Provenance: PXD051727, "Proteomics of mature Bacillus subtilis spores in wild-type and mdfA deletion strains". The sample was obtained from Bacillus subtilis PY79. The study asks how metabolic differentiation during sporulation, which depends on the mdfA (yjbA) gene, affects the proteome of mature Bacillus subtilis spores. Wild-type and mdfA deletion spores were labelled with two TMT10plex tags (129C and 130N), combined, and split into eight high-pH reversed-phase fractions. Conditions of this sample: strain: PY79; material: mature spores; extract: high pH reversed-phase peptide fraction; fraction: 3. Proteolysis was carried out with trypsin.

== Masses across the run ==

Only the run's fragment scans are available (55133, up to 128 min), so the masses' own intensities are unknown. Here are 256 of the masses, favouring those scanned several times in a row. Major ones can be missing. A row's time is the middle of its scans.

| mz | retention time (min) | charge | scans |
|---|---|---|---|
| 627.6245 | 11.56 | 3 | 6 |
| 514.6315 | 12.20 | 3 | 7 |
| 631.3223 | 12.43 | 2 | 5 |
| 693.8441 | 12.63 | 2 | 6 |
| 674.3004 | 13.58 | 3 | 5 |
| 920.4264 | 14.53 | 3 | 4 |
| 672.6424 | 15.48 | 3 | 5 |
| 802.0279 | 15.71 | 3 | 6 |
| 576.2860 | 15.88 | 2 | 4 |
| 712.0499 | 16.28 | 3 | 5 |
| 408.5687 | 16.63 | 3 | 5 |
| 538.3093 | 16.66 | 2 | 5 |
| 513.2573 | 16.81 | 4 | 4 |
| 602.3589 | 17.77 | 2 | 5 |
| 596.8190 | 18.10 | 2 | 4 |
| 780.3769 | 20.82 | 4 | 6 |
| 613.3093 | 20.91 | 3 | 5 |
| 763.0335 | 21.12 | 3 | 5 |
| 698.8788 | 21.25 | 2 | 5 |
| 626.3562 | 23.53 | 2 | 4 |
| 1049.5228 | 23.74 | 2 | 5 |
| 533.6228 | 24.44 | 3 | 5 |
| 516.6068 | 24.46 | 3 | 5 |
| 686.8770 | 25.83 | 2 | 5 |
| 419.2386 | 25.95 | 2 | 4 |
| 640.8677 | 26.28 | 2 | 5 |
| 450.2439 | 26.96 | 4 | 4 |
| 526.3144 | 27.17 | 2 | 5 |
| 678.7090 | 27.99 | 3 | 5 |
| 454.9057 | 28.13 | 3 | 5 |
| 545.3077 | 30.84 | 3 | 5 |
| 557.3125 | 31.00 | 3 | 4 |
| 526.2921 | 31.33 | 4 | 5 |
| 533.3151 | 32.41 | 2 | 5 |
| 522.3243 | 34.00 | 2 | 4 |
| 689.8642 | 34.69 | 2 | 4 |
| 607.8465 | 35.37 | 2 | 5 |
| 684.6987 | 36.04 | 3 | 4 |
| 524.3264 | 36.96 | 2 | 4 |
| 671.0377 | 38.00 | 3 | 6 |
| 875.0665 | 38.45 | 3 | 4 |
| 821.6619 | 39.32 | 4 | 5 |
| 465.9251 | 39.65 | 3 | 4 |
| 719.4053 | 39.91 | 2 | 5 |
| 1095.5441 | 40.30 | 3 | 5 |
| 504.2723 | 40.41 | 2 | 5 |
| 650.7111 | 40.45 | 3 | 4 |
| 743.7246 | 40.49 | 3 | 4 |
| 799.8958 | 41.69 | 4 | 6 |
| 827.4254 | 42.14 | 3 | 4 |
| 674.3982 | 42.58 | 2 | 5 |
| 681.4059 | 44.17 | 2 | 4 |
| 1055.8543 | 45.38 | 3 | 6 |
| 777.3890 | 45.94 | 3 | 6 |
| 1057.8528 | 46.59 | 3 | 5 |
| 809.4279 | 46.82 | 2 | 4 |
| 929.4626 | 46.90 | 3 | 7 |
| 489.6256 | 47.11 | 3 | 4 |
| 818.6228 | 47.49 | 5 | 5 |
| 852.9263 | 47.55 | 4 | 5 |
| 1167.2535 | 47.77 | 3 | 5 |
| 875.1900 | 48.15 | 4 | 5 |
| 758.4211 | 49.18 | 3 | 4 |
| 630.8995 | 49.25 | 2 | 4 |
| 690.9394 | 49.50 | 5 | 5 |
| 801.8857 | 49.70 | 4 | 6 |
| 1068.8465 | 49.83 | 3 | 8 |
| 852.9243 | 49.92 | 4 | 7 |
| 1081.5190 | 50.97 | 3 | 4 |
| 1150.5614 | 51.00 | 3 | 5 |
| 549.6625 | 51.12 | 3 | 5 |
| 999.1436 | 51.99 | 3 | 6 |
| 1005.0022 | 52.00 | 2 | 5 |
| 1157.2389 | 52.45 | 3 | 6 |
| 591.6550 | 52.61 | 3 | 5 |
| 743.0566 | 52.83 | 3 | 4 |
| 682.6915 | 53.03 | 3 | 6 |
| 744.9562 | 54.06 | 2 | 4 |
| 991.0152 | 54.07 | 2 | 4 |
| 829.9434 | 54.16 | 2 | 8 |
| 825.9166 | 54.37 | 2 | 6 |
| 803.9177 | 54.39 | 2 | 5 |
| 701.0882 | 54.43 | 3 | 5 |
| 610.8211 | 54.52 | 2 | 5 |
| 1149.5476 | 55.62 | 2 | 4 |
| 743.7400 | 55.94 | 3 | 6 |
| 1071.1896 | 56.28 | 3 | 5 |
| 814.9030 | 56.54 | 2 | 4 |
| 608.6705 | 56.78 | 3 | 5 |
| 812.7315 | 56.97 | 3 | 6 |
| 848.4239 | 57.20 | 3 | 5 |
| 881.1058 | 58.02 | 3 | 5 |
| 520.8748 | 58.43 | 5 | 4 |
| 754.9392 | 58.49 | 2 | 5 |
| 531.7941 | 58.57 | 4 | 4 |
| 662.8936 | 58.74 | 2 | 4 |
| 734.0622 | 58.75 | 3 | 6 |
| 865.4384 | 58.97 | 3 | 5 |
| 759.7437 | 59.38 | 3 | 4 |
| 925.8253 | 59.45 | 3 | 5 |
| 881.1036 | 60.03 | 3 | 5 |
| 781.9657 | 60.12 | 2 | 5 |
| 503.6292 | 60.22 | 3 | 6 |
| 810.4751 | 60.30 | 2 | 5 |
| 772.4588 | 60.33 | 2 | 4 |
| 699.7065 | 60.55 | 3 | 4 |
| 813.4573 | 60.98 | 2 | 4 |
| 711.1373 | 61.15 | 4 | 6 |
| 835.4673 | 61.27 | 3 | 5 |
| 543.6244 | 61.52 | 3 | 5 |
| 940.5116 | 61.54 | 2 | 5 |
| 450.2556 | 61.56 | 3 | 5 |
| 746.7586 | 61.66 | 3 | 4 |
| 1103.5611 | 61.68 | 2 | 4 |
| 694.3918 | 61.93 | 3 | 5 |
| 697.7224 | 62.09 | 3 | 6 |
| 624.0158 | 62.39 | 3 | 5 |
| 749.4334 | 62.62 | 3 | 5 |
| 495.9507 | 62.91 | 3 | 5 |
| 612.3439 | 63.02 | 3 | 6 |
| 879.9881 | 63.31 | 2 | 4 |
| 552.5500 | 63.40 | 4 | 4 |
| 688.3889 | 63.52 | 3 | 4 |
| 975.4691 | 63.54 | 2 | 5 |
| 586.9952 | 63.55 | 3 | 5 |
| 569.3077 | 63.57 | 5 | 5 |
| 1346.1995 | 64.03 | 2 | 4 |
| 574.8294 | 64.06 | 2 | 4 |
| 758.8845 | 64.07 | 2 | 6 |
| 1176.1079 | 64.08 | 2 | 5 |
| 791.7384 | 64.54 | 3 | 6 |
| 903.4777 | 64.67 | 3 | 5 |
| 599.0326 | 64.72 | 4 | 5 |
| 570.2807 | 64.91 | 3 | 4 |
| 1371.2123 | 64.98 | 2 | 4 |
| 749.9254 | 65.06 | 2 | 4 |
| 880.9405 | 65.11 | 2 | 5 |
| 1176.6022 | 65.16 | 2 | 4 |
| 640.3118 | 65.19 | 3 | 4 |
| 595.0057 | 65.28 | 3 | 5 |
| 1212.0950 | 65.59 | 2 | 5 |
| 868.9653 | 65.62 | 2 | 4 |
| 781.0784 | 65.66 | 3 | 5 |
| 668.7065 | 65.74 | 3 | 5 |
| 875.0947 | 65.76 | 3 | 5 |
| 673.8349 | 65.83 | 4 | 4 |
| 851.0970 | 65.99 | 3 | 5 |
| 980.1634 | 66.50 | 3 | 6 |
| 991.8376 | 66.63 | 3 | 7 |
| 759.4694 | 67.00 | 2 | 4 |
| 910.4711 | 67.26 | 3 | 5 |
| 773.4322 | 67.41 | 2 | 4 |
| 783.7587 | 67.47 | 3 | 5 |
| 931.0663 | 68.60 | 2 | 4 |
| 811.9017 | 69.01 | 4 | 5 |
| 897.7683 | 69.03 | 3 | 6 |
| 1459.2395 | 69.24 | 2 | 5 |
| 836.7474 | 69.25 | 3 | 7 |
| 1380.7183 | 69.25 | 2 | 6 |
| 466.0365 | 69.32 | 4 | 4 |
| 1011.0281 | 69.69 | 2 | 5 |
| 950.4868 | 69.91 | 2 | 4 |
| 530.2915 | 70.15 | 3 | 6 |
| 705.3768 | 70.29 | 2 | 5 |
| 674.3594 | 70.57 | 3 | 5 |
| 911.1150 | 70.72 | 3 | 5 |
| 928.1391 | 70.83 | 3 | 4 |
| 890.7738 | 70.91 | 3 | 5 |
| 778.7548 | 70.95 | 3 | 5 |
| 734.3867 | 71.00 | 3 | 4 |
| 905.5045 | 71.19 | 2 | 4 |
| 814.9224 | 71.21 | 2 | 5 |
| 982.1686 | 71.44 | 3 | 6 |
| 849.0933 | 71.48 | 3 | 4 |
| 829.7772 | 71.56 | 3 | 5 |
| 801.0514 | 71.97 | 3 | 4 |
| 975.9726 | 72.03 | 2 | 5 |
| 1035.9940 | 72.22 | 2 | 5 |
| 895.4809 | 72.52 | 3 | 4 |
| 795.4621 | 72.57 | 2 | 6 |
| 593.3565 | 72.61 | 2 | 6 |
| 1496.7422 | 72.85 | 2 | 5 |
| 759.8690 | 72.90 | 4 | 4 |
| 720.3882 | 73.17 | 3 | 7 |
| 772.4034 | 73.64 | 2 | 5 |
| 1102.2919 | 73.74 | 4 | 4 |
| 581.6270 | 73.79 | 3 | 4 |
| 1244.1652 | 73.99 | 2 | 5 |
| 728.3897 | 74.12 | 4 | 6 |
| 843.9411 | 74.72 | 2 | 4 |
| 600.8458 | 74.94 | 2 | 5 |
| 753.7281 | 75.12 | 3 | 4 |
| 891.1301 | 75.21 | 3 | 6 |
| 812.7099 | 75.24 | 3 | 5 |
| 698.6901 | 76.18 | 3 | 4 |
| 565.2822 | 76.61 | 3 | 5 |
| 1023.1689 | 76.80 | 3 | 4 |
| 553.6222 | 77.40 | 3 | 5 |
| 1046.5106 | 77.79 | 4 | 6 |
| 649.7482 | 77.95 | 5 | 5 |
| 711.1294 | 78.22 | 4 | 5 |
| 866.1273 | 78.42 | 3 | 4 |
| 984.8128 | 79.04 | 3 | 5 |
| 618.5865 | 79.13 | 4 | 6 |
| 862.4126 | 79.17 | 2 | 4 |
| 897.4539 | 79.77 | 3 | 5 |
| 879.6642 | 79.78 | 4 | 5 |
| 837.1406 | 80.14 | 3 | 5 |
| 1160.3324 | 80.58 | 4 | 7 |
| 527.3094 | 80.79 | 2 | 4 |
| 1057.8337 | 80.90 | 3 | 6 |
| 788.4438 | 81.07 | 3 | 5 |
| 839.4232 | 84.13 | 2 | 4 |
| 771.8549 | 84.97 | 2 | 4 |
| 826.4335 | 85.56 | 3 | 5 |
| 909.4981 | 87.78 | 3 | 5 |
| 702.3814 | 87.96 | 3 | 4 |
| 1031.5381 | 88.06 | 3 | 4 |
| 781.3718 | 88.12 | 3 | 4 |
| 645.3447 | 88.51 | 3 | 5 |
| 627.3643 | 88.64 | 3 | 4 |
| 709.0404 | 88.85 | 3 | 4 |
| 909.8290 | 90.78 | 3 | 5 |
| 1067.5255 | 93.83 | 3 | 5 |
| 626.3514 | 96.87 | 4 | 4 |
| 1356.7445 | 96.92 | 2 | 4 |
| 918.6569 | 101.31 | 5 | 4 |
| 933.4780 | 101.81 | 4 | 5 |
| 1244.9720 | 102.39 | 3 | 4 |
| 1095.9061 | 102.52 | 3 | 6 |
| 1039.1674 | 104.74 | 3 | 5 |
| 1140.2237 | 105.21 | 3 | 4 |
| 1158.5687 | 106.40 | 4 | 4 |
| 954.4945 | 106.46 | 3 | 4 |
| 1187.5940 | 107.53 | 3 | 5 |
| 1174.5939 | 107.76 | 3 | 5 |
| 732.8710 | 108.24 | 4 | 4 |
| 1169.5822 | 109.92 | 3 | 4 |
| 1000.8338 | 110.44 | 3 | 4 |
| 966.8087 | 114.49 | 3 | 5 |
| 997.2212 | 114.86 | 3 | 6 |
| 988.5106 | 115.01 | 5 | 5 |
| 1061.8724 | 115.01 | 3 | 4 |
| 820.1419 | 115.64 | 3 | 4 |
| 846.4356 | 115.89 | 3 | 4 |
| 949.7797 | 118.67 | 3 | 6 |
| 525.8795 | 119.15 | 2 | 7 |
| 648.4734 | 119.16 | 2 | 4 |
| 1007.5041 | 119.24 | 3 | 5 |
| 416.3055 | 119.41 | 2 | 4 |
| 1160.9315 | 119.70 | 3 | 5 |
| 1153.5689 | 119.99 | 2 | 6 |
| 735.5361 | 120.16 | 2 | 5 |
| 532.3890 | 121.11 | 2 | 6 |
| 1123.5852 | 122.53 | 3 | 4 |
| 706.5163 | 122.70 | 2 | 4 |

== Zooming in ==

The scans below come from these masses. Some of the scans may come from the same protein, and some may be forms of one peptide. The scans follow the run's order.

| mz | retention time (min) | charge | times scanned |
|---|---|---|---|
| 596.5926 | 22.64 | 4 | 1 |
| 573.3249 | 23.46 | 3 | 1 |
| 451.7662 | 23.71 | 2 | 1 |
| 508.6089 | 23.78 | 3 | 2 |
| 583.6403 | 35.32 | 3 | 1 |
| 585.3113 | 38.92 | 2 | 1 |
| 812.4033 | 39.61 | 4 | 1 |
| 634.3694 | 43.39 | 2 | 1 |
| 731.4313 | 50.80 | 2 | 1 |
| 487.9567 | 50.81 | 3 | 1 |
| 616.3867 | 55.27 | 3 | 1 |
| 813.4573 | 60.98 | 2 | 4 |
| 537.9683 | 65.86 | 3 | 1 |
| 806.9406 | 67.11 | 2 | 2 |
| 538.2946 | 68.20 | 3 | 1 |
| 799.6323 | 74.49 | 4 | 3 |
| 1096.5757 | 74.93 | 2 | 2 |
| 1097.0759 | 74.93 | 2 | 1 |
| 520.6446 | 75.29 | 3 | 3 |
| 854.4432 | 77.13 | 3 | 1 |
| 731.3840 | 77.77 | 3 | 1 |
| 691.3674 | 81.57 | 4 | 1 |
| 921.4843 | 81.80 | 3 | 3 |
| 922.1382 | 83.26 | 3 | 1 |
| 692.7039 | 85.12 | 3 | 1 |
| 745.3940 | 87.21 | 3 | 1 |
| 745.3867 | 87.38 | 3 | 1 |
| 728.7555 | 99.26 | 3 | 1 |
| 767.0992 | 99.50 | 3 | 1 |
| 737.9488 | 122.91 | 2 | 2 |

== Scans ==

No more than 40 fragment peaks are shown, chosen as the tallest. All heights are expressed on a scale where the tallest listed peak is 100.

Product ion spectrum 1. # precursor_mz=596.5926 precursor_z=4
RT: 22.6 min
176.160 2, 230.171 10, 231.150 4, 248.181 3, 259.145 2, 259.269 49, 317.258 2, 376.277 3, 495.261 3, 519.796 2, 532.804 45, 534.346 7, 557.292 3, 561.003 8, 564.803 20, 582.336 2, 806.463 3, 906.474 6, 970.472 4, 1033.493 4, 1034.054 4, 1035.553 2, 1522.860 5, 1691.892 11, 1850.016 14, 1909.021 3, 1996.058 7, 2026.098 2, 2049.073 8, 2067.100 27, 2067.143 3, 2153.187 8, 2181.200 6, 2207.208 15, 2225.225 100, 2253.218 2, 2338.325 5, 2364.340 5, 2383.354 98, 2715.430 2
Proposed sequence: [+229.1629]-SGTETEK[+229.1629]GK[+229.1629]EDGTK[+229.1629], probability 60%; anything else, probability 40%
Labelled peaks: 376.277: y1 | 534.346: y3 | 2067.143: y13 | 1850.016: b11 | 2383.354: p | 230.171: cleaved tag

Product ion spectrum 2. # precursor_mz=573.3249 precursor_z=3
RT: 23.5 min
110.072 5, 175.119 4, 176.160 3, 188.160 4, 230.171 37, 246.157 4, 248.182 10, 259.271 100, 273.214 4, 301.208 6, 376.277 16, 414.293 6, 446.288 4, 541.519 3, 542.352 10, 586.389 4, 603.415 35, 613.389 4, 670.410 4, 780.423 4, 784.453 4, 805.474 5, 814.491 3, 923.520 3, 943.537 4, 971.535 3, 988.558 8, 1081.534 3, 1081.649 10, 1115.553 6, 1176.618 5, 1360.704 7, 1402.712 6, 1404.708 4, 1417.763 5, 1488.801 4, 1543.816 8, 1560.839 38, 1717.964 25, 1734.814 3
Proposed sequence: [+229.1629]-ALQAGNESDARK[+229.1629], probability 99%
Labelled peaks: 376.277: y1 | 603.415: y3 | 805.474: y5 | 1176.618: y9 | 1417.763: y11 | 301.208: b1 | 414.293: b2 | 542.352: b3 | 613.389: b4 | 670.410: b5 | 784.453: b6 | 1115.553: b9 | 586.389: y3-NH3 | 273.214: a1 | 1717.964: p | 230.171: cleaved tag

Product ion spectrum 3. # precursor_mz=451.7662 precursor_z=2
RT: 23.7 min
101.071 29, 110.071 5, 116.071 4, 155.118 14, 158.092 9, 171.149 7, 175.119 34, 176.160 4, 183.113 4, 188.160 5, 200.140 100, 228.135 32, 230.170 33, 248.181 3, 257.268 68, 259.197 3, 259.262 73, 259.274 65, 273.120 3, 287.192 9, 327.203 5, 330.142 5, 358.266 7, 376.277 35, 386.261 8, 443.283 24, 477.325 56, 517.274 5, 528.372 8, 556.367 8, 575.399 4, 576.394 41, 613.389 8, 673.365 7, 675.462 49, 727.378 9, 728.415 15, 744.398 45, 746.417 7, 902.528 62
Proposed sequence: [+229.1629]-GVGLGDR, probability 99%
Labelled peaks: 175.119: y1 | 517.274: y5 | 287.192: b1 | 386.261: b2 | 443.283: b3 | 556.367: b4 | 613.389: b5 | 728.415: b6 | 158.092: y1-NH3 | 273.120: y2-NH3 | 330.142: y3-NH3 | 259.197: a1 | 358.266: a2 | 528.372: a4 | 902.528: p | 230.170: cleaved tag

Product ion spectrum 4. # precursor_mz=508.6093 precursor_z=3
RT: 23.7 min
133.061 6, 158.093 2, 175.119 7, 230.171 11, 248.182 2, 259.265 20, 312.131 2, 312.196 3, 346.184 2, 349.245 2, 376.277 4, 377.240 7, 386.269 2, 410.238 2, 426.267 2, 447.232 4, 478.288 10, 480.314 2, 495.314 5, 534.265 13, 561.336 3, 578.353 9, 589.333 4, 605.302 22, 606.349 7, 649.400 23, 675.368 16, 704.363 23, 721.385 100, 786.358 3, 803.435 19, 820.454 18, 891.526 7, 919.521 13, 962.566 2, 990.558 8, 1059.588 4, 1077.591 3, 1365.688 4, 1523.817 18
Proposed sequence: [+229.1629]-RGYDVVASTGNR, probability 99%
Labelled peaks: 175.119: y1 | 346.184: y3 | 447.232: y4 | 534.265: y5 | 605.302: y6 | 803.435: y8 | 386.269: b1 | 721.385: b4 | 820.454: b5 | 919.521: b6 | 990.558: b7 | 1077.591: b8 | 158.093: y1-NH3 | 426.267: b2-NH3 | 589.333: b3-NH3 | 1059.588: b8-H2O | 891.526: a6 | 962.566: a7 | 1523.817: p | 230.171: cleaved tag

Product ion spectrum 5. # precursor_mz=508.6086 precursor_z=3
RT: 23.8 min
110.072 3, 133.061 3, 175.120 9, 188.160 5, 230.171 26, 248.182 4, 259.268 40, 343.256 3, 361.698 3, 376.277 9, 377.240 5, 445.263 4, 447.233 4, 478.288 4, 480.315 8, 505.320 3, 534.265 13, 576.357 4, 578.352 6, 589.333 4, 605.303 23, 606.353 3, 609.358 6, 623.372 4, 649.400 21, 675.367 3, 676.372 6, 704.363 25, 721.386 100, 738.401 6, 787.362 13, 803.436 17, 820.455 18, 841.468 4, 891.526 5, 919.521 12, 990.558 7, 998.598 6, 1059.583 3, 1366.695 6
The same precursor as scan 4 and at about the same time. Recurring here: that scan's b5, b6, b7, y1, y4, y5, y6 and y8.
Proposed sequence: [+229.1629]-RGYDVVASTGNR, probability 99%
Labelled peaks: 175.120: y1 | 447.233: y4 | 534.265: y5 | 605.303: y6 | 803.436: y8 | 606.353: b3 | 721.386: b4 | 820.455: b5 | 919.521: b6 | 990.558: b7 | 589.333: b3-NH3 | 1059.583: b8-H2O | 891.526: a6 | 230.171: cleaved tag

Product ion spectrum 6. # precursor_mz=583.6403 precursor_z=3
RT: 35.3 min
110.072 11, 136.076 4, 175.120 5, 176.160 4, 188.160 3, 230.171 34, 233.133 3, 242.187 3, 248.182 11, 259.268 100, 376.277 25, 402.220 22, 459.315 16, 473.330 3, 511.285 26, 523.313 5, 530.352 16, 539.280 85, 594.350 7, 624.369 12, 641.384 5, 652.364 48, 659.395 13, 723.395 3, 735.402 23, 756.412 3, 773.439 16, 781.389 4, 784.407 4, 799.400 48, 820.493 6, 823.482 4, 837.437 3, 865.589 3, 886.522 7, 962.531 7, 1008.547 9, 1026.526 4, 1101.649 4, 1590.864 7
Proposed sequence: [+229.1629]-GDHLM[+15.9949]INEAM[+15.9949]K[+229.1629], probability 99%
Labelled peaks: 376.277: y1 | 523.313: y2 | 594.350: y3 | 723.395: y4 | 837.437: y5 | 402.220: b2 | 539.280: b3 | 652.364: b4 | 799.400: b5 | 1026.526: b7 | 459.315: y2-CH4SO | 530.352: y3-CH4SO | 659.395: y4-CH4SO | 773.439: y5-CH4SO | 886.522: y6-CH4SO | 735.402: b5-CH4SO | 781.389: b5-H2O | 962.531: b7-CH4SO | 511.285: a3 | 624.369: a4 | 110.072: imm H | 230.171: cleaved tag

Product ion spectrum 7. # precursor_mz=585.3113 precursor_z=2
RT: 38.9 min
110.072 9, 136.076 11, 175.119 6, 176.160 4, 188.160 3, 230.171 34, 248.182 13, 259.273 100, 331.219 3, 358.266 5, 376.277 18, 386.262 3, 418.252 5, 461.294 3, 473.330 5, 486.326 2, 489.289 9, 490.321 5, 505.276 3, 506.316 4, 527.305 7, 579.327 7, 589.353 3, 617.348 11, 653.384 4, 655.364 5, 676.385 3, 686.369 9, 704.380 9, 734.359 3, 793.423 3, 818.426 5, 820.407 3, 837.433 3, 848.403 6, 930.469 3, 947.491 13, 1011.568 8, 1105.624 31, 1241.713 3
Proposed sequence: [+229.1629]-M[+15.9949]VDQYLR, probability 90%
Labelled peaks: 175.119: y1 | 579.327: y4 | 793.423: y6 | 527.305: b3-CH4SO | 655.364: b4-CH4SO | 818.426: b5-CH4SO | 136.076: imm Y | 230.171: cleaved tag

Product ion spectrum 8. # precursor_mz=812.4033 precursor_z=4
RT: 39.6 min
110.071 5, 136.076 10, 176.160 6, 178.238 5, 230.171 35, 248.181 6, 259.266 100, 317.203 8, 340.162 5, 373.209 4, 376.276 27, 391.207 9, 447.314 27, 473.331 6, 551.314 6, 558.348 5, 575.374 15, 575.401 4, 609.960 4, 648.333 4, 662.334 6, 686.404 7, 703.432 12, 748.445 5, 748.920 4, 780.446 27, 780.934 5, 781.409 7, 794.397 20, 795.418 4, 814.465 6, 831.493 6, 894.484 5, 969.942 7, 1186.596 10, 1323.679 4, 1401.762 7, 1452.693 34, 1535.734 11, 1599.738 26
Proposed sequence: [+229.1629]-SPHTEIYEHEM[+15.9949]PGGQYSNLQQQAK[+229.1629], probability 99%
Labelled peaks: 376.276: y1 | 447.314: y2 | 575.374: y3 | 703.432: y4 | 831.493: y5 | 317.203: b1 | 551.314: b3 | 781.409: b5 | 391.207: b5 2+ | 894.484: b6 | 1186.596: b8 | 662.334: b9 2+ | 1452.693: b10 | 1599.738: b11 | 969.942: b15 2+ | 558.348: y3-NH3 | 686.404: y4-NH3 | 814.465: y5-NH3 | 1535.734: b11-CH4SO | 340.162: internal PGGQ | 110.071: imm H | 136.076: imm Y | 230.171: cleaved tag

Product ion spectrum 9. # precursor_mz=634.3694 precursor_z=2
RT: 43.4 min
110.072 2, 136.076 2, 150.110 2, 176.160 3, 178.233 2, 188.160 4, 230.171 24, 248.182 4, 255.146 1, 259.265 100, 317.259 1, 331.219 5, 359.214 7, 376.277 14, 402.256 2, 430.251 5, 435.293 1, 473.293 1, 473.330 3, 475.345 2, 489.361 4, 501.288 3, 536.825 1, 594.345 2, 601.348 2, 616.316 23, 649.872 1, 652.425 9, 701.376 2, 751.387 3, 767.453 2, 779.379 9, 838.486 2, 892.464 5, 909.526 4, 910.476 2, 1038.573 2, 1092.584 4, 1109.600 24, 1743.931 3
Proposed sequence: [+229.1629]-EAADYLK[+229.1629], probability 99%
Labelled peaks: 376.277: y1 | 489.361: y2 | 652.425: y3 | 767.453: y4 | 838.486: y5 | 909.526: y6 | 359.214: b1 | 430.251: b2 | 501.288: b3 | 616.316: b4 | 779.379: b5 | 892.464: b6 | 331.219: a1 | 402.256: a2 | 473.293: a3 | 751.387: a5 | 136.076: imm Y | 230.171: cleaved tag

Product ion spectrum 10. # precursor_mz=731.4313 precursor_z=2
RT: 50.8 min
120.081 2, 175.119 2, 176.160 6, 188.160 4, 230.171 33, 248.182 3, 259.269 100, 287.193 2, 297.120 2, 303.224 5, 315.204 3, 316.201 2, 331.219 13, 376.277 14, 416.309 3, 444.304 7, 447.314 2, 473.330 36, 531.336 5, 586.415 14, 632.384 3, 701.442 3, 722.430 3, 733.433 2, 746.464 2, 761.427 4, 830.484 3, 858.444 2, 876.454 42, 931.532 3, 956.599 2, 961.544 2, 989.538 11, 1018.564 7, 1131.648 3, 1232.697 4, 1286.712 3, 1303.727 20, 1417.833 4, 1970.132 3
Proposed sequence: [+229.1629]-TISTEDLPK[+229.1629], probability 99%
Labelled peaks: 376.277: y1 | 473.330: y2 | 586.415: y3 | 701.442: y4 | 830.484: y5 | 931.532: y6 | 1018.564: y7 | 1131.648: y8 | 331.219: b1 | 444.304: b2 | 531.336: b3 | 632.384: b4 | 761.427: b5 | 876.454: b6 | 989.538: b7 | 858.444: b6-H2O | 303.224: a1 | 416.309: a2 | 733.433: a5 | 961.544: a7 | 722.430: p-H2O 2+ | 230.171: cleaved tag

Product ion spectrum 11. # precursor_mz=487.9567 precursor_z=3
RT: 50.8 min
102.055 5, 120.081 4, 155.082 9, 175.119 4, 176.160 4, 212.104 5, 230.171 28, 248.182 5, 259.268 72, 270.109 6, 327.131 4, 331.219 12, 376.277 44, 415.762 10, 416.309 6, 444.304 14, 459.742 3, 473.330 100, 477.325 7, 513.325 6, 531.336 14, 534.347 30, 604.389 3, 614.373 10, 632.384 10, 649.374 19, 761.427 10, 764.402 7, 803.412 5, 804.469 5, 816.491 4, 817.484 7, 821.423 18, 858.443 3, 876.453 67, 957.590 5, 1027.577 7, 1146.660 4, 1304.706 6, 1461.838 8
Same neutral mass as scan 10, at another charge and at about the same time. Shared peaks include scan 10's b1, b2, b3, b4, b5, b6, y1 and y2.
Proposed sequence: [+229.1629]-TISTEDLPK[+229.1629], probability 99%
Labelled peaks: 376.277: y1 | 473.330: y2 | 331.219: b1 | 444.304: b2 | 531.336: b3 | 632.384: b4 | 761.427: b5 | 876.453: b6 | 513.325: b3-H2O | 614.373: b4-H2O | 858.443: b6-H2O | 416.309: a2 | 604.389: a4 | 102.055: imm E | 230.171: cleaved tag

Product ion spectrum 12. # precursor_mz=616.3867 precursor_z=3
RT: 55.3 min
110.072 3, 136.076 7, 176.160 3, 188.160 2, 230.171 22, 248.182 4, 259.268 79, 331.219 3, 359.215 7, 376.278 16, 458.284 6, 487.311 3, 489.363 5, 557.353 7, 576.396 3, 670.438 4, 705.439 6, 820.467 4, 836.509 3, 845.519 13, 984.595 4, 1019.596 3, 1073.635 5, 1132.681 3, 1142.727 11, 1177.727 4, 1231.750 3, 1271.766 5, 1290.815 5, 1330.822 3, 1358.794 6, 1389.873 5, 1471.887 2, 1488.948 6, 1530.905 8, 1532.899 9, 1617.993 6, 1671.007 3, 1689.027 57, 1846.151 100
Proposed sequence: [+229.1629]-EVVIK[+229.1629]DESIK[+229.1629], probability 99%
Labelled peaks: 376.278: y1 | 489.363: y2 | 576.396: y3 | 705.439: y4 | 820.467: y5 | 1177.727: y6 | 1290.815: y7 | 1389.873: y8 | 1488.948: y9 | 359.215: b1 | 458.284: b2 | 557.353: b3 | 670.438: b4 | 1142.727: b6 | 1271.766: b7 | 1358.794: b8 | 1471.887: b9 | 331.219: a1 | 230.171: cleaved tag

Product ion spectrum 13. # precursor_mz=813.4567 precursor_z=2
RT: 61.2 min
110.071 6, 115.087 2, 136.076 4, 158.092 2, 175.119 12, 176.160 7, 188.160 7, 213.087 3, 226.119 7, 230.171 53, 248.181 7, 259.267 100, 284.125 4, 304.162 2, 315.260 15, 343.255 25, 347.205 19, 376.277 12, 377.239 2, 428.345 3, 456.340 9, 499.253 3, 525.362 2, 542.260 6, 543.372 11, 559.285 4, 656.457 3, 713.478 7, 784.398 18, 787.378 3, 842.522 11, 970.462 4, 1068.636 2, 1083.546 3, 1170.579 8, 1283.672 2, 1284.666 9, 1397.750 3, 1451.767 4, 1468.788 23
Proposed sequence: [+229.1629]-LISIGEPQPDATR, probability 99%
Labelled peaks: 175.119: y1 | 347.205: y3 | 559.285: y5 | 784.398: y7 | 970.462: y9 | 1083.546: y10 | 1170.579: y11 | 1283.672: y12 | 343.255: b1 | 456.340: b2 | 543.372: b3 | 656.457: b4 | 713.478: b5 | 842.522: b6 | 158.092: y1-NH3 | 542.260: y5-NH3 | 525.362: b3-H2O | 315.260: a1 | 428.345: a2 | 284.125: internal GEP | 230.171: cleaved tag

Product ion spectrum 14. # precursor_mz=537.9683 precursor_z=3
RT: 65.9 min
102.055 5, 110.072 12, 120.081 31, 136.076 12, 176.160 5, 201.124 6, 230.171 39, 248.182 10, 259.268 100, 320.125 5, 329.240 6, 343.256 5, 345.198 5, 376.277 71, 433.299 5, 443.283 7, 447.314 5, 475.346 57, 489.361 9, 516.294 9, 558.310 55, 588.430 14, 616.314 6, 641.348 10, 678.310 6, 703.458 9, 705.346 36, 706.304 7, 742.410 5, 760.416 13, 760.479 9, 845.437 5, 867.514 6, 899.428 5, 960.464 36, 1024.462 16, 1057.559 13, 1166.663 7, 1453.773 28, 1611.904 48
Proposed sequence: [+229.1629]-VNDM[+15.9949]FGDIVK[+229.1629], probability 90%
Labelled peaks: 376.277: y1 | 475.346: y2 | 588.430: y3 | 703.458: y4 | 760.479: y5 | 329.240: b1 | 443.283: b2 | 558.310: b3 | 705.346: b4 | 1024.462: b7 | 641.348: b4-CH4SO | 845.437: b6-CH4SO | 960.464: b7-CH4SO | 320.125: internal FGD | 120.081: imm F | 230.171: cleaved tag

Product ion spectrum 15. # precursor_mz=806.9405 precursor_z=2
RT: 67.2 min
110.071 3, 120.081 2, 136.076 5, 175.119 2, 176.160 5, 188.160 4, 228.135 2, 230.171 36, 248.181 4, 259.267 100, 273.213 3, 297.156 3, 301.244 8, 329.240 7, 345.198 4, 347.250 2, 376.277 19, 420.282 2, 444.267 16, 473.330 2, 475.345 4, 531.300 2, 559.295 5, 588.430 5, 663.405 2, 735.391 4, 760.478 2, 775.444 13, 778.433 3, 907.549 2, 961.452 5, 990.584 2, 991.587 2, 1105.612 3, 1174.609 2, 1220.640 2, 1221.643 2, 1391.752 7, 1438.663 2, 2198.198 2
Against scan 14, this peptide measures about 0.98 Da heavier. Recurring here: scan 14's b1, y1, y2, y3 and y5. Moved by the same mass: scan 14's b2 to 444.267, b3 to 559.295.
Proposed sequence: [+229.1629]-VN[+0.9840]DM[+15.9949]FGDIVK[+229.1629], probability 99%
Labelled peaks: 376.277: y1 | 475.345: y2 | 588.430: y3 | 760.478: y5 | 907.549: y6 | 329.240: b1 | 444.267: b2 | 559.295: b3 | 990.584: y7-CH4SO | 1105.612: y8-CH4SO | 1220.640: y9-CH4SO | 961.452: b7-CH4SO | 301.244: a1 | 531.300: a3 | 120.081: imm F | 230.171: cleaved tag | 991.587: y7-CH4SO isotope | 1221.643: y9-CH4SO isotope

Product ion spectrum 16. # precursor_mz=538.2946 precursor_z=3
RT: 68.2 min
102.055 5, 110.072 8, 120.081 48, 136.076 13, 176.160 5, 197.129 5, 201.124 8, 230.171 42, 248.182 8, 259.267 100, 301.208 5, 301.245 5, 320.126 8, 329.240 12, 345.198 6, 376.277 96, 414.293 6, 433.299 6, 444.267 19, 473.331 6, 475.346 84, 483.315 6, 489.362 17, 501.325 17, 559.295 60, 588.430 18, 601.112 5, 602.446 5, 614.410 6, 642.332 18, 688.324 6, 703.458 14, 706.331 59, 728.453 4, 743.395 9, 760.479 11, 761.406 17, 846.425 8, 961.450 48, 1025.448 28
Same neutral mass as scan 15, in a different charge state. Recurring here: scan 15's b1, b2, b3, y1, y2, y3 and y5.
Proposed sequence: [+229.1629]-VN[+0.9840]DM[+15.9949]FGDIVK[+229.1629], probability 99%
Labelled peaks: 376.277: y1 | 475.346: y2 | 588.430: y3 | 703.458: y4 | 760.479: y5 | 329.240: b1 | 444.267: b2 | 559.295: b3 | 706.331: b4 | 1025.448: b7 | 642.332: b4-CH4SO | 688.324: b4-H2O | 846.425: b6-CH4SO | 961.450: b7-CH4SO | 301.245: a1 | 320.126: internal FGD | 120.081: imm F | 230.171: cleaved tag

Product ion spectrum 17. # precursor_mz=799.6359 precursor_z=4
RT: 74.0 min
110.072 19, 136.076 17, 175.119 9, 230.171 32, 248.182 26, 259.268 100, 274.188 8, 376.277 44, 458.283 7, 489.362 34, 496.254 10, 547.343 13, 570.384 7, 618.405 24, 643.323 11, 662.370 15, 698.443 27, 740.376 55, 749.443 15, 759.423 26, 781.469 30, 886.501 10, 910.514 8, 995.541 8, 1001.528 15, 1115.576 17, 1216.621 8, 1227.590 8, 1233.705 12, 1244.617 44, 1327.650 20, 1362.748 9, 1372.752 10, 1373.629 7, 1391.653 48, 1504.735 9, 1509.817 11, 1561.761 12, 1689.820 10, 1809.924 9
Proposed sequence: unassigned

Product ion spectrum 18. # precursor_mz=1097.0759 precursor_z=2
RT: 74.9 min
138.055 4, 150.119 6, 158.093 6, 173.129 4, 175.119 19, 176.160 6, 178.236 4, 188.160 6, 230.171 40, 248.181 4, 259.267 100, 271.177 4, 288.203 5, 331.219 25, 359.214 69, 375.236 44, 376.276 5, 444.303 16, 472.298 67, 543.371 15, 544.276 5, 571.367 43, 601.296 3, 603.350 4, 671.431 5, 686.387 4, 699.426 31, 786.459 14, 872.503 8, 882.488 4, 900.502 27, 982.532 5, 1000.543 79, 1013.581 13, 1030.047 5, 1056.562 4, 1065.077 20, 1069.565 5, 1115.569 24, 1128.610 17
Proposed sequence: [+229.1629]-ELVQSNLN[+0.9840]AGSVM[+15.9949]LDSLR selected as M+1, probability 90%
Labelled peaks: 175.119: y1 | 288.203: y2 | 375.236: y3 | 603.350: y5 | 359.214: b1 | 472.298: b2 | 571.367: b3 | 699.426: b4 | 786.459: b5 | 900.502: b6 | 1013.581: b7 | 1128.610: b8 | 158.093: y1-NH3 | 271.177: y2-NH3 | 686.387: y6-CH4SO | 1000.543: y10-CH4SO | 1115.569: y11-CH4SO | 882.488: b6-H2O | 331.219: a1 | 444.303: a2 | 543.371: a3 | 671.431: a4 | 872.503: a6 | 230.171: cleaved tag

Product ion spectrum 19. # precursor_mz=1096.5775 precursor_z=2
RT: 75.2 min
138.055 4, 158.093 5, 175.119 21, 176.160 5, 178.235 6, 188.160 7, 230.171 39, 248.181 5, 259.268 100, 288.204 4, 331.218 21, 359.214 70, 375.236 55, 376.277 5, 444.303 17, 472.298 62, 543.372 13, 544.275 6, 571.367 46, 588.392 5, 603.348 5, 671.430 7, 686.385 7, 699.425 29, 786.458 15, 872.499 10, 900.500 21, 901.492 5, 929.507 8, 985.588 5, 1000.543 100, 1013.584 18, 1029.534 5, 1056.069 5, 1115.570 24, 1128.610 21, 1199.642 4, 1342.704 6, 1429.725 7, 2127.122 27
Proposed sequence: [+229.1629]-ELVQSNLN[+0.9840]AGSVM[+15.9949]LDSLR, probability 98%
Labelled peaks: 175.119: y1 | 288.204: y2 | 375.236: y3 | 603.348: y5 | 359.214: b1 | 472.298: b2 | 571.367: b3 | 699.425: b4 | 786.458: b5 | 900.500: b6 | 1013.584: b7 | 1128.610: b8 | 1199.642: b9 | 158.093: y1-NH3 | 686.385: y6-CH4SO | 929.507: y9-CH4SO | 1000.543: y10-CH4SO | 1115.570: y11-CH4SO | 1342.704: y13-CH4SO | 1429.725: y14-CH4SO | 331.218: a1 | 444.303: a2 | 543.372: a3 | 671.430: a4 | 985.588: a7 | 230.171: cleaved tag

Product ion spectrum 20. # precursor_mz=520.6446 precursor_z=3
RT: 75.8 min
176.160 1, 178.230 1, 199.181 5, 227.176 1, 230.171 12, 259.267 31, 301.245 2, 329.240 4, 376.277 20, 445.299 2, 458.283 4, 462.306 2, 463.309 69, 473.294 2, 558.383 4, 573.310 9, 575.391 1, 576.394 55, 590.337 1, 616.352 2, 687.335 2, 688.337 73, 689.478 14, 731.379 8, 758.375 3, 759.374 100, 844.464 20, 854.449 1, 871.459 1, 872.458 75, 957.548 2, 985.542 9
Proposed sequence: [+229.1629]-VN[+0.9840]EDAVRGLK[+229.1629], probability 95%
Labelled peaks: 376.277: y1 | 616.352: y9 2+ | 329.240: b1 | 573.310: b3 | 688.337: b4 | 759.374: b5 | 301.245: a1 | 731.379: a5 | 230.171: cleaved tag

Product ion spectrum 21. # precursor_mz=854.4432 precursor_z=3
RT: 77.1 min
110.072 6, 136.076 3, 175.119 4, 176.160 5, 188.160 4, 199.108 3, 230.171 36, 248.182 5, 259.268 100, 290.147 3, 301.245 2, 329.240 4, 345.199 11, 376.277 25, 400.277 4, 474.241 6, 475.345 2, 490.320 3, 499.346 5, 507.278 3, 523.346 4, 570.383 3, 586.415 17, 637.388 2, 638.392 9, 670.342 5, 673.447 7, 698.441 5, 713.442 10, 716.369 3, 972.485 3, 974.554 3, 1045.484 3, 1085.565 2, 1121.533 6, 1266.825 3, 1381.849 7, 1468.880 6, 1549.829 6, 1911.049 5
Proposed sequence: no peptide assigned

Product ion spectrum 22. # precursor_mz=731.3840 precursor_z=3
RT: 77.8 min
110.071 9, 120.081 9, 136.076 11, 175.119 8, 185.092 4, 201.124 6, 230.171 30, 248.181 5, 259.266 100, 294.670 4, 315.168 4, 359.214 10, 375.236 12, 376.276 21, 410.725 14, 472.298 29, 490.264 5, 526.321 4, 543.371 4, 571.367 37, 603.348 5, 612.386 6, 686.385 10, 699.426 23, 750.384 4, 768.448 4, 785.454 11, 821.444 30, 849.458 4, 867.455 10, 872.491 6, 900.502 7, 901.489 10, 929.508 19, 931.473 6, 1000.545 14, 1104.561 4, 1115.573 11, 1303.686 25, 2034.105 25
Same neutral mass as scan 19, at another charge, but 3 min later. The peaks in common include that scan's b1, b2, b3, b4, b6, y1, y3 and y5.
Proposed sequence: [+229.1629]-ELVQSNLN[+0.9840]AGSVM[+15.9949]LDSLR, probability 60%; [+229.1629]-ELVQSN[+0.9840]LNAGSVM[+15.9949]LDSLR, probability 30%
The doubt is over which residue is modified.
Labelled peaks for the leading candidate: 175.119: y1 | 375.236: y3 | 490.264: y4 | 603.348: y5 | 750.384: y6 | 849.458: y7 | 359.214: b1 | 472.298: b2 | 571.367: b3 | 699.426: b4 | 900.502: b6 | 686.385: y6-CH4SO | 785.454: y7-CH4SO | 872.491: y8-CH4SO | 929.508: y9-CH4SO | 1000.545: y10-CH4SO | 1115.573: y11-CH4SO | 768.448: b5-H2O | 543.371: a3 | 315.168: internal VQS | 230.171: cleaved tag

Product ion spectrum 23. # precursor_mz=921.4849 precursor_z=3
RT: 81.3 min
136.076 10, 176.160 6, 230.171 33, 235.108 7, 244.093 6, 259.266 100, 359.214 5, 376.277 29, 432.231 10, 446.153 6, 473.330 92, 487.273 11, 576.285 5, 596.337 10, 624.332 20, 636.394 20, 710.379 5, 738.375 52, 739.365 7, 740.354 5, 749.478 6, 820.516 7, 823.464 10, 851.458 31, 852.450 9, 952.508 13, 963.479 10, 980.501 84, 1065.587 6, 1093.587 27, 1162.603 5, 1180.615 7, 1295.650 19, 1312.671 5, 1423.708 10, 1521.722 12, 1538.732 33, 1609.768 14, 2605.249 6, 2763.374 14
Proposed sequence: [+229.1629]-EQHNLEISDQDAVAYALYPK[+229.1629], probability 99%
Labelled peaks: 376.277: y1 | 473.330: y2 | 636.394: y3 | 749.478: y4 | 820.516: y5 | 359.214: b1 | 487.273: b2 | 624.332: b3 | 738.375: b4 | 851.458: b5 | 980.501: b6 | 1093.587: b7 | 1180.615: b8 | 1295.650: b9 | 1423.708: b10 | 1538.732: b11 | 1609.768: b12 | 963.479: b6-NH3 | 1162.603: b8-H2O | 596.337: a3 | 710.379: a4 | 823.464: a5 | 952.508: a6 | 1065.587: a7 | 235.108: internal AY | 244.093: internal DQ | 446.153: internal SDQD | 136.076: imm Y | 230.171: cleaved tag

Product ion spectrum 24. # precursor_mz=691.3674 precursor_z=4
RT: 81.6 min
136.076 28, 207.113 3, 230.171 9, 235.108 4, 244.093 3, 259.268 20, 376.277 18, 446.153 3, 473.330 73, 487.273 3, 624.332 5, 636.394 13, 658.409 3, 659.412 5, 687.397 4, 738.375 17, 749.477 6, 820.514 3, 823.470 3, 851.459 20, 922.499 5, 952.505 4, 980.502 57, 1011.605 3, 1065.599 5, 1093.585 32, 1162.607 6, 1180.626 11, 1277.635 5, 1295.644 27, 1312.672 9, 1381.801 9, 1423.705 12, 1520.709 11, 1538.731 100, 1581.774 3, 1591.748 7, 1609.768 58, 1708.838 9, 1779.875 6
The same neutral mass as scan 23, at another charge and at about the same time. Shared peaks include scan 23's b10, b11, b12, y1, y2, y3, y4 and y5.
Proposed sequence: [+229.1629]-EQHNLEISDQDAVAYALYPK[+229.1629], probability 99%
Labelled peaks: 376.277: y1 | 473.330: y2 | 636.394: y3 | 749.477: y4 | 820.514: y5 | 487.273: b2 | 624.332: b3 | 738.375: b4 | 851.459: b5 | 980.502: b6 | 1093.585: b7 | 1180.626: b8 | 1295.644: b9 | 1423.705: b10 | 1538.731: b11 | 1609.768: b12 | 1708.838: b13 | 1779.875: b14 | 1162.607: b8-H2O | 1277.635: b9-H2O | 1520.709: b11-H2O | 1591.748: b12-H2O | 823.470: a5 | 952.505: a6 | 1581.774: a12 | 207.113: internal AY-CO | 235.108: internal AY | 244.093: internal DQ | 446.153: internal SDQD | 136.076: imm Y | 230.171: cleaved tag

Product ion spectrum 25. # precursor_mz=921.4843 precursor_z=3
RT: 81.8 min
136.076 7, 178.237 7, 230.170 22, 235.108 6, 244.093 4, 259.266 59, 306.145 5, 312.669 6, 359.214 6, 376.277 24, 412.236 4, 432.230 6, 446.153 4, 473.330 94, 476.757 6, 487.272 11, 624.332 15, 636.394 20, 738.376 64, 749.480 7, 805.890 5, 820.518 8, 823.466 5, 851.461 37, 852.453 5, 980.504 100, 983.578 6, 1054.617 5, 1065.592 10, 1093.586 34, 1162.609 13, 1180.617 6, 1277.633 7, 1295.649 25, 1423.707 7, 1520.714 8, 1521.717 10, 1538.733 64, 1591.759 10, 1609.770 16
The same precursor as scan 23. Shared peaks include that scan's b10, b11, b12, y1, y2, y3, y4 and y5.
Proposed sequence: [+229.1629]-EQHNLEISDQDAVAYALYPK[+229.1629], probability 99%
Labelled peaks: 376.277: y1 | 473.330: y2 | 636.394: y3 | 749.480: y4 | 820.518: y5 | 983.578: y6 | 1054.617: y7 | 359.214: b1 | 487.272: b2 | 624.332: b3 | 312.669: b3 2+ | 738.376: b4 | 851.461: b5 | 980.504: b6 | 1093.586: b7 | 1180.617: b8 | 1295.649: b9 | 1423.707: b10 | 1538.733: b11 | 1609.770: b12 | 1162.609: b8-H2O | 1277.633: b9-H2O | 1520.714: b11-H2O | 1521.717: b11-NH3 | 1591.759: b12-H2O | 823.466: a5 | 1065.592: a7 | 235.108: internal AY | 244.093: internal DQ | 306.145: internal AYA | 446.153: internal SDQD | 136.076: imm Y | 230.170: cleaved tag

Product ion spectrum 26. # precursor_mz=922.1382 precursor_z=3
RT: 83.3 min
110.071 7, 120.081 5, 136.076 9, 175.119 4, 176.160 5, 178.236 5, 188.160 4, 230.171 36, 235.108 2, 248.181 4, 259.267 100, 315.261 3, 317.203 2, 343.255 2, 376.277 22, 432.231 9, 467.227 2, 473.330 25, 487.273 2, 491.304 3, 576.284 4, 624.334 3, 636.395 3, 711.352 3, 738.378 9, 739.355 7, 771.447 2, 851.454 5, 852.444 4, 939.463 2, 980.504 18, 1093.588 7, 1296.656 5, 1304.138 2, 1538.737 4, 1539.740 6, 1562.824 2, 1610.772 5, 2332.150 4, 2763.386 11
Proposed sequence: [+229.1629]-EQHNLEISDQ[+0.9840]DAVAYALYPK[+229.1629] selected as M+1, probability 50%; anything else, probability 50%
Labelled peaks: 376.277: y1 | 473.330: y2 | 636.395: y3 | 487.273: b2 | 624.334: b3 | 738.378: b4 | 851.454: b5 | 980.504: b6 | 1093.588: b7 | 110.071: imm H | 136.076: imm Y | 230.171: cleaved tag

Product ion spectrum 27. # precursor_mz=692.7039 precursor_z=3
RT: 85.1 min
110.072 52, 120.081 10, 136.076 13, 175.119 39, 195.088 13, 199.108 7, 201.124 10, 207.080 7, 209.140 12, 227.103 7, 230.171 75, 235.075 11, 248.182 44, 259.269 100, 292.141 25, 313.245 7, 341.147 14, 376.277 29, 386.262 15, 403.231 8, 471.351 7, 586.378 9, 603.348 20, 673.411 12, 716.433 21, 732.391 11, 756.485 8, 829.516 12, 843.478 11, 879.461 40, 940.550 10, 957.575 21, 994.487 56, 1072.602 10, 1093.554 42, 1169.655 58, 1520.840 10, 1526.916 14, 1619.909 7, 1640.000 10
Proposed sequence: M[+15.9949]SSDLK[+229.1629]PDQLLTIVDR, probability 90%
Labelled peaks: 175.119: y1 | 603.348: y5 | 716.433: y6 | 829.516: y7 | 957.575: y8 | 1072.602: y9 | 1169.655: y10 | 1526.916: y11 | 1640.000: y12 | 235.075: b2 | 940.550: y8-NH3 | 843.478: b6-CH4SO | 207.080: a2 | 341.147: internal PDQ | 586.378: internal DLK[+229.1629] | 673.411: internal SDLK[+229.1629] | 230.171: cleaved tag

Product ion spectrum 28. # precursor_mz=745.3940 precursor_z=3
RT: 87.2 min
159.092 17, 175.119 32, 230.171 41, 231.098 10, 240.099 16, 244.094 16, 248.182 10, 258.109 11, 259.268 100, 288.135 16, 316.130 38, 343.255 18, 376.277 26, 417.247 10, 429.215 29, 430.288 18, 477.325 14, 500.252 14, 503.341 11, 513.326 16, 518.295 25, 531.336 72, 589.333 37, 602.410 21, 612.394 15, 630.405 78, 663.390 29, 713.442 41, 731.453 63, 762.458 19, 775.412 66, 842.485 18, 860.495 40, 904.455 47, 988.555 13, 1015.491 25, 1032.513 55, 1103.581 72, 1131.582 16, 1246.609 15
Proposed sequence: [+229.1629]-LSTVTEQDVQEWATIER, probability 90%
Labelled peaks: 175.119: y1 | 417.247: y3 | 518.295: y4 | 589.333: y5 | 775.412: y6 | 904.455: y7 | 1032.513: y8 | 1131.582: y9 | 1246.609: y10 | 343.255: b1 | 430.288: b2 | 531.336: b3 | 630.405: b4 | 731.453: b5 | 860.495: b6 | 988.555: b7 | 1103.581: b8 | 1015.491: y8-NH3 | 513.326: b3-H2O | 612.394: b4-H2O | 713.442: b5-H2O | 842.485: b6-H2O | 503.341: a3 | 602.410: a4 | 231.098: internal TE | 240.099: internal EQ-H2O | 244.094: internal QD | 258.109: internal EQ | 288.135: internal EW-CO | 316.130: internal EW | 159.092: imm W | 230.171: cleaved tag

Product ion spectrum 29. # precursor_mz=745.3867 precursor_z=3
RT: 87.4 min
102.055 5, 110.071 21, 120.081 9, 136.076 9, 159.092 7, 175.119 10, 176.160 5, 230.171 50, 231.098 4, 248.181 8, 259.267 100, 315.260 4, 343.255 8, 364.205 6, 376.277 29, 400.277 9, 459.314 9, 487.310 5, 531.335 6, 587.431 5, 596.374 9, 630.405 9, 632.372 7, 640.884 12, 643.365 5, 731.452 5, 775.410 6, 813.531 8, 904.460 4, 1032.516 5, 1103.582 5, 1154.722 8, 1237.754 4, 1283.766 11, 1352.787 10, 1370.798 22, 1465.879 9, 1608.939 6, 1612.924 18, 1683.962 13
Same precursor as scan 28 and at about the same time. The peaks in common include that scan's b3, b4, b5, b8, y1, y6, y7 and y8.
Proposed sequence: [+229.1629]-LSTVTEQDVQEWATIER, probability 90%
Labelled peaks: 175.119: y1 | 775.410: y6 | 904.460: y7 | 1032.516: y8 | 343.255: b1 | 531.335: b3 | 630.405: b4 | 731.452: b5 | 1103.582: b8 | 315.260: a1 | 102.055: imm E | 159.092: imm W | 230.171: cleaved tag

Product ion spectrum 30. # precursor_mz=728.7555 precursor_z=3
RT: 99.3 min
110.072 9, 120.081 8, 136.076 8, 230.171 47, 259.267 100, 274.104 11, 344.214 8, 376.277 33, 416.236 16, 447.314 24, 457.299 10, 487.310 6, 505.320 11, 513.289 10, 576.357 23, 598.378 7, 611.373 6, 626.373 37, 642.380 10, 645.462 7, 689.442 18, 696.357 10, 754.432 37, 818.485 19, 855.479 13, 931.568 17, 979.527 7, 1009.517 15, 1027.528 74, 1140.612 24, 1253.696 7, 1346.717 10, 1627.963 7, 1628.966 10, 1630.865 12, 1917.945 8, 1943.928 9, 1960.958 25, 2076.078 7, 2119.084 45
Proposed sequence: [+229.1629]-GEPIQTGDLLLEIEK[+229.1629]A, probability 99%
Labelled peaks: 447.314: y2 | 576.357: y3 | 689.442: y4 | 818.485: y5 | 931.568: y6 | 416.236: b2 | 513.289: b3 | 626.373: b4 | 754.432: b5 | 855.479: b6 | 1027.528: b8 | 1140.612: b9 | 1253.696: b10 | 1009.517: b8-H2O | 598.378: a4 | 274.104: internal TGD | 487.310: internal EK[+229.1629] | 230.171: cleaved tag

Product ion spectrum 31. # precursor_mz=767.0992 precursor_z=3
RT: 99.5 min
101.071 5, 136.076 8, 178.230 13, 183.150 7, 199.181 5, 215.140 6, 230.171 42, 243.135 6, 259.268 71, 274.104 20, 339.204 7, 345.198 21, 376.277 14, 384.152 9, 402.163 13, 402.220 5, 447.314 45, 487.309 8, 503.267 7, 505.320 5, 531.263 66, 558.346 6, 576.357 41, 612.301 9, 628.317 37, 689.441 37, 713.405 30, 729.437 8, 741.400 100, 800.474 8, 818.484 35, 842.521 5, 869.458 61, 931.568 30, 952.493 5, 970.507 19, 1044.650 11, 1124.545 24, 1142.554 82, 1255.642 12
Relative to scan 30, the neutral mass is about 115.03 Da heavier. Shared peaks include that scan's y2, y3, y4, y5 and y6. Shifted by that mass: scan 30's b2 to 531.263 (b3 here), b3 to 628.317 (b4 here), b4 to 741.400 (b5 here), b5 to 869.458 (b6 here), b6 to 970.507 (b7 here).
Proposed sequence: [+229.1629]-N[+0.9840]GEPIQTGDLLLEIEK[+229.1629]A, probability 99%
Labelled peaks: 447.314: y2 | 576.357: y3 | 689.441: y4 | 818.484: y5 | 931.568: y6 | 1044.650: y7 | 345.198: b1 | 402.220: b2 | 531.263: b3 | 628.317: b4 | 741.400: b5 | 869.458: b6 | 970.507: b7 | 1142.554: b9 | 1255.642: b10 | 558.346: y3-H2O | 800.474: y5-H2O | 952.493: b7-H2O | 1124.545: b9-H2O | 503.267: a3 | 713.405: a5 | 215.140: internal LE-CO | 243.135: internal LE | 274.104: internal TGD | 339.204: internal PIQ | 402.163: internal QTGD | 487.309: internal EK[+229.1629] | 612.301: internal PIQTGD | 729.437: internal EIEK[+229.1629] | 101.071: imm Q | 230.171: cleaved tag

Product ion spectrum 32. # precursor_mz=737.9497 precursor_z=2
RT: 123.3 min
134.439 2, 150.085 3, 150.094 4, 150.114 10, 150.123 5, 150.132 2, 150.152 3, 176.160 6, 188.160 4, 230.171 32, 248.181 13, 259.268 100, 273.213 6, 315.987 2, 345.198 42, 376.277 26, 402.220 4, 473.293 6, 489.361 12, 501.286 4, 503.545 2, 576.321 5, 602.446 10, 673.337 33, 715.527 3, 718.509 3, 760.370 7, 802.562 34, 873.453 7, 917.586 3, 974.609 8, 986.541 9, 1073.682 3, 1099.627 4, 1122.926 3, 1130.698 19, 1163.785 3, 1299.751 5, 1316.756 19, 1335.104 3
Proposed sequence: unassigned

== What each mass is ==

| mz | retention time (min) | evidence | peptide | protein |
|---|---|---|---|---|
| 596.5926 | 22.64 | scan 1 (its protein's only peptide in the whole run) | [+229.1629]-SGTETEK[+229.1629]GK[+229.1629]EDGTK[+229.1629] (uncertain) | spoIIIAH, if the peptide is right (rests on one peptide) |
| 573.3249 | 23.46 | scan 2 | [+229.1629]-ALQAGNESDARK[+229.1629] | ydjF |
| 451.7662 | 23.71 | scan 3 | [+229.1629]-GVGLGDR | pyc |
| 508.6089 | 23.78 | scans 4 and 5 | [+229.1629]-RGYDVVASTGNR | yhfP |
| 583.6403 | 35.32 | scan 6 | [+229.1629]-GDHLM[+15.9949]INEAM[+15.9949]K[+229.1629] | pyc |
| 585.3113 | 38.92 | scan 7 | [+229.1629]-M[+15.9949]VDQYLR | ydjF |
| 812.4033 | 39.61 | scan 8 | [+229.1629]-SPHTEIYEHEM[+15.9949]PGGQYSNLQQQAK[+229.1629] | pyc |
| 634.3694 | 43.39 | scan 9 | [+229.1629]-EAADYLK[+229.1629] | yhfP |
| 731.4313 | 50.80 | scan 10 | [+229.1629]-TISTEDLPK[+229.1629] | yhfP |
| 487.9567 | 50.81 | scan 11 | [+229.1629]-TISTEDLPK[+229.1629] | yhfP |
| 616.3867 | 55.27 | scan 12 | [+229.1629]-EVVIK[+229.1629]DESIK[+229.1629] | pyc |
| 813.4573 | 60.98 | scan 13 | [+229.1629]-LISIGEPQPDATR | pyc |
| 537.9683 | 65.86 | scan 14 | [+229.1629]-VNDM[+15.9949]FGDIVK[+229.1629] | pyc |
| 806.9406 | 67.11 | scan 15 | [+229.1629]-VN[+0.9840]DM[+15.9949]FGDIVK[+229.1629] | pyc |
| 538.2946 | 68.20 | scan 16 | [+229.1629]-VN[+0.9840]DM[+15.9949]FGDIVK[+229.1629] | pyc |
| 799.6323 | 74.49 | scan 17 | no label | - |
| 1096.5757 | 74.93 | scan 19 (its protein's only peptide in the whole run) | [+229.1629]-ELVQSNLN[+0.9840]AGSVM[+15.9949]LDSLR | oxdD (rests on one peptide) |
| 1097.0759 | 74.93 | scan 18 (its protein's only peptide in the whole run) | [+229.1629]-ELVQSNLN[+0.9840]AGSVM[+15.9949]LDSLR selected as M+1 | oxdD (rests on one peptide) |
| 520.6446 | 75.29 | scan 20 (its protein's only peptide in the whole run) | [+229.1629]-VN[+0.9840]EDAVRGLK[+229.1629] | ykoF (rests on one peptide) |
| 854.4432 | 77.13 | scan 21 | no label | - |
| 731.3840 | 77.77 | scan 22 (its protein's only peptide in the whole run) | [+229.1629]-ELVQSNLN[+0.9840]AGSVM[+15.9949]LDSLR (site uncertain) | oxdD (rests on one peptide) |
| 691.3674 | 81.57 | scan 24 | [+229.1629]-EQHNLEISDQDAVAYALYPK[+229.1629] | pyc |
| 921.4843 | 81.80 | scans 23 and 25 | [+229.1629]-EQHNLEISDQDAVAYALYPK[+229.1629] | pyc |
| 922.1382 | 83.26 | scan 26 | [+229.1629]-EQHNLEISDQ[+0.9840]DAVAYALYPK[+229.1629] selected as M+1 (only a guess) | pyc, if the peptide is right |
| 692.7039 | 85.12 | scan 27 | M[+15.9949]SSDLK[+229.1629]PDQLLTIVDR | yhfP |
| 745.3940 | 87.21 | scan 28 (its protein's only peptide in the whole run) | [+229.1629]-LSTVTEQDVQEWATIER | thiM (rests on one peptide) |
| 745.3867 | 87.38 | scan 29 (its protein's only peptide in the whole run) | [+229.1629]-LSTVTEQDVQEWATIER | thiM (rests on one peptide) |
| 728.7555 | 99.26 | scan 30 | [+229.1629]-GEPIQTGDLLLEIEK[+229.1629]A | pyc |
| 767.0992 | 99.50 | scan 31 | [+229.1629]-N[+0.9840]GEPIQTGDLLLEIEK[+229.1629]A | pyc |
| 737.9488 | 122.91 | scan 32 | no label | - |

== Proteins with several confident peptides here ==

- Scans 2 and 7: 2 peptides of Phage shock protein A homolog (ydjF, P54617). These scans cover residues 28-34 and 78-89 of its 227 residues.
- Scans 3, 6, 8, 12, 13, 14, 15, 16, 23, 24, 25, 30 and 31: 9 peptides of Pyruvate carboxylase (pyc, Q9KWU4). These scans cover residues 824-854, 865-874, 964-983, 1030-1042, 1054-1063, 1102-1112 and 1132-1148 of its 1148 residues. Scan 26 may belong here too.
- Scans 4, 5, 9, 10, 11 and 27: 4 peptides of Putative quinone oxidoreductase YhfP (yhfP, O07615). These scans cover residues 23-31, 174-192 and 288-303 of its 330 residues.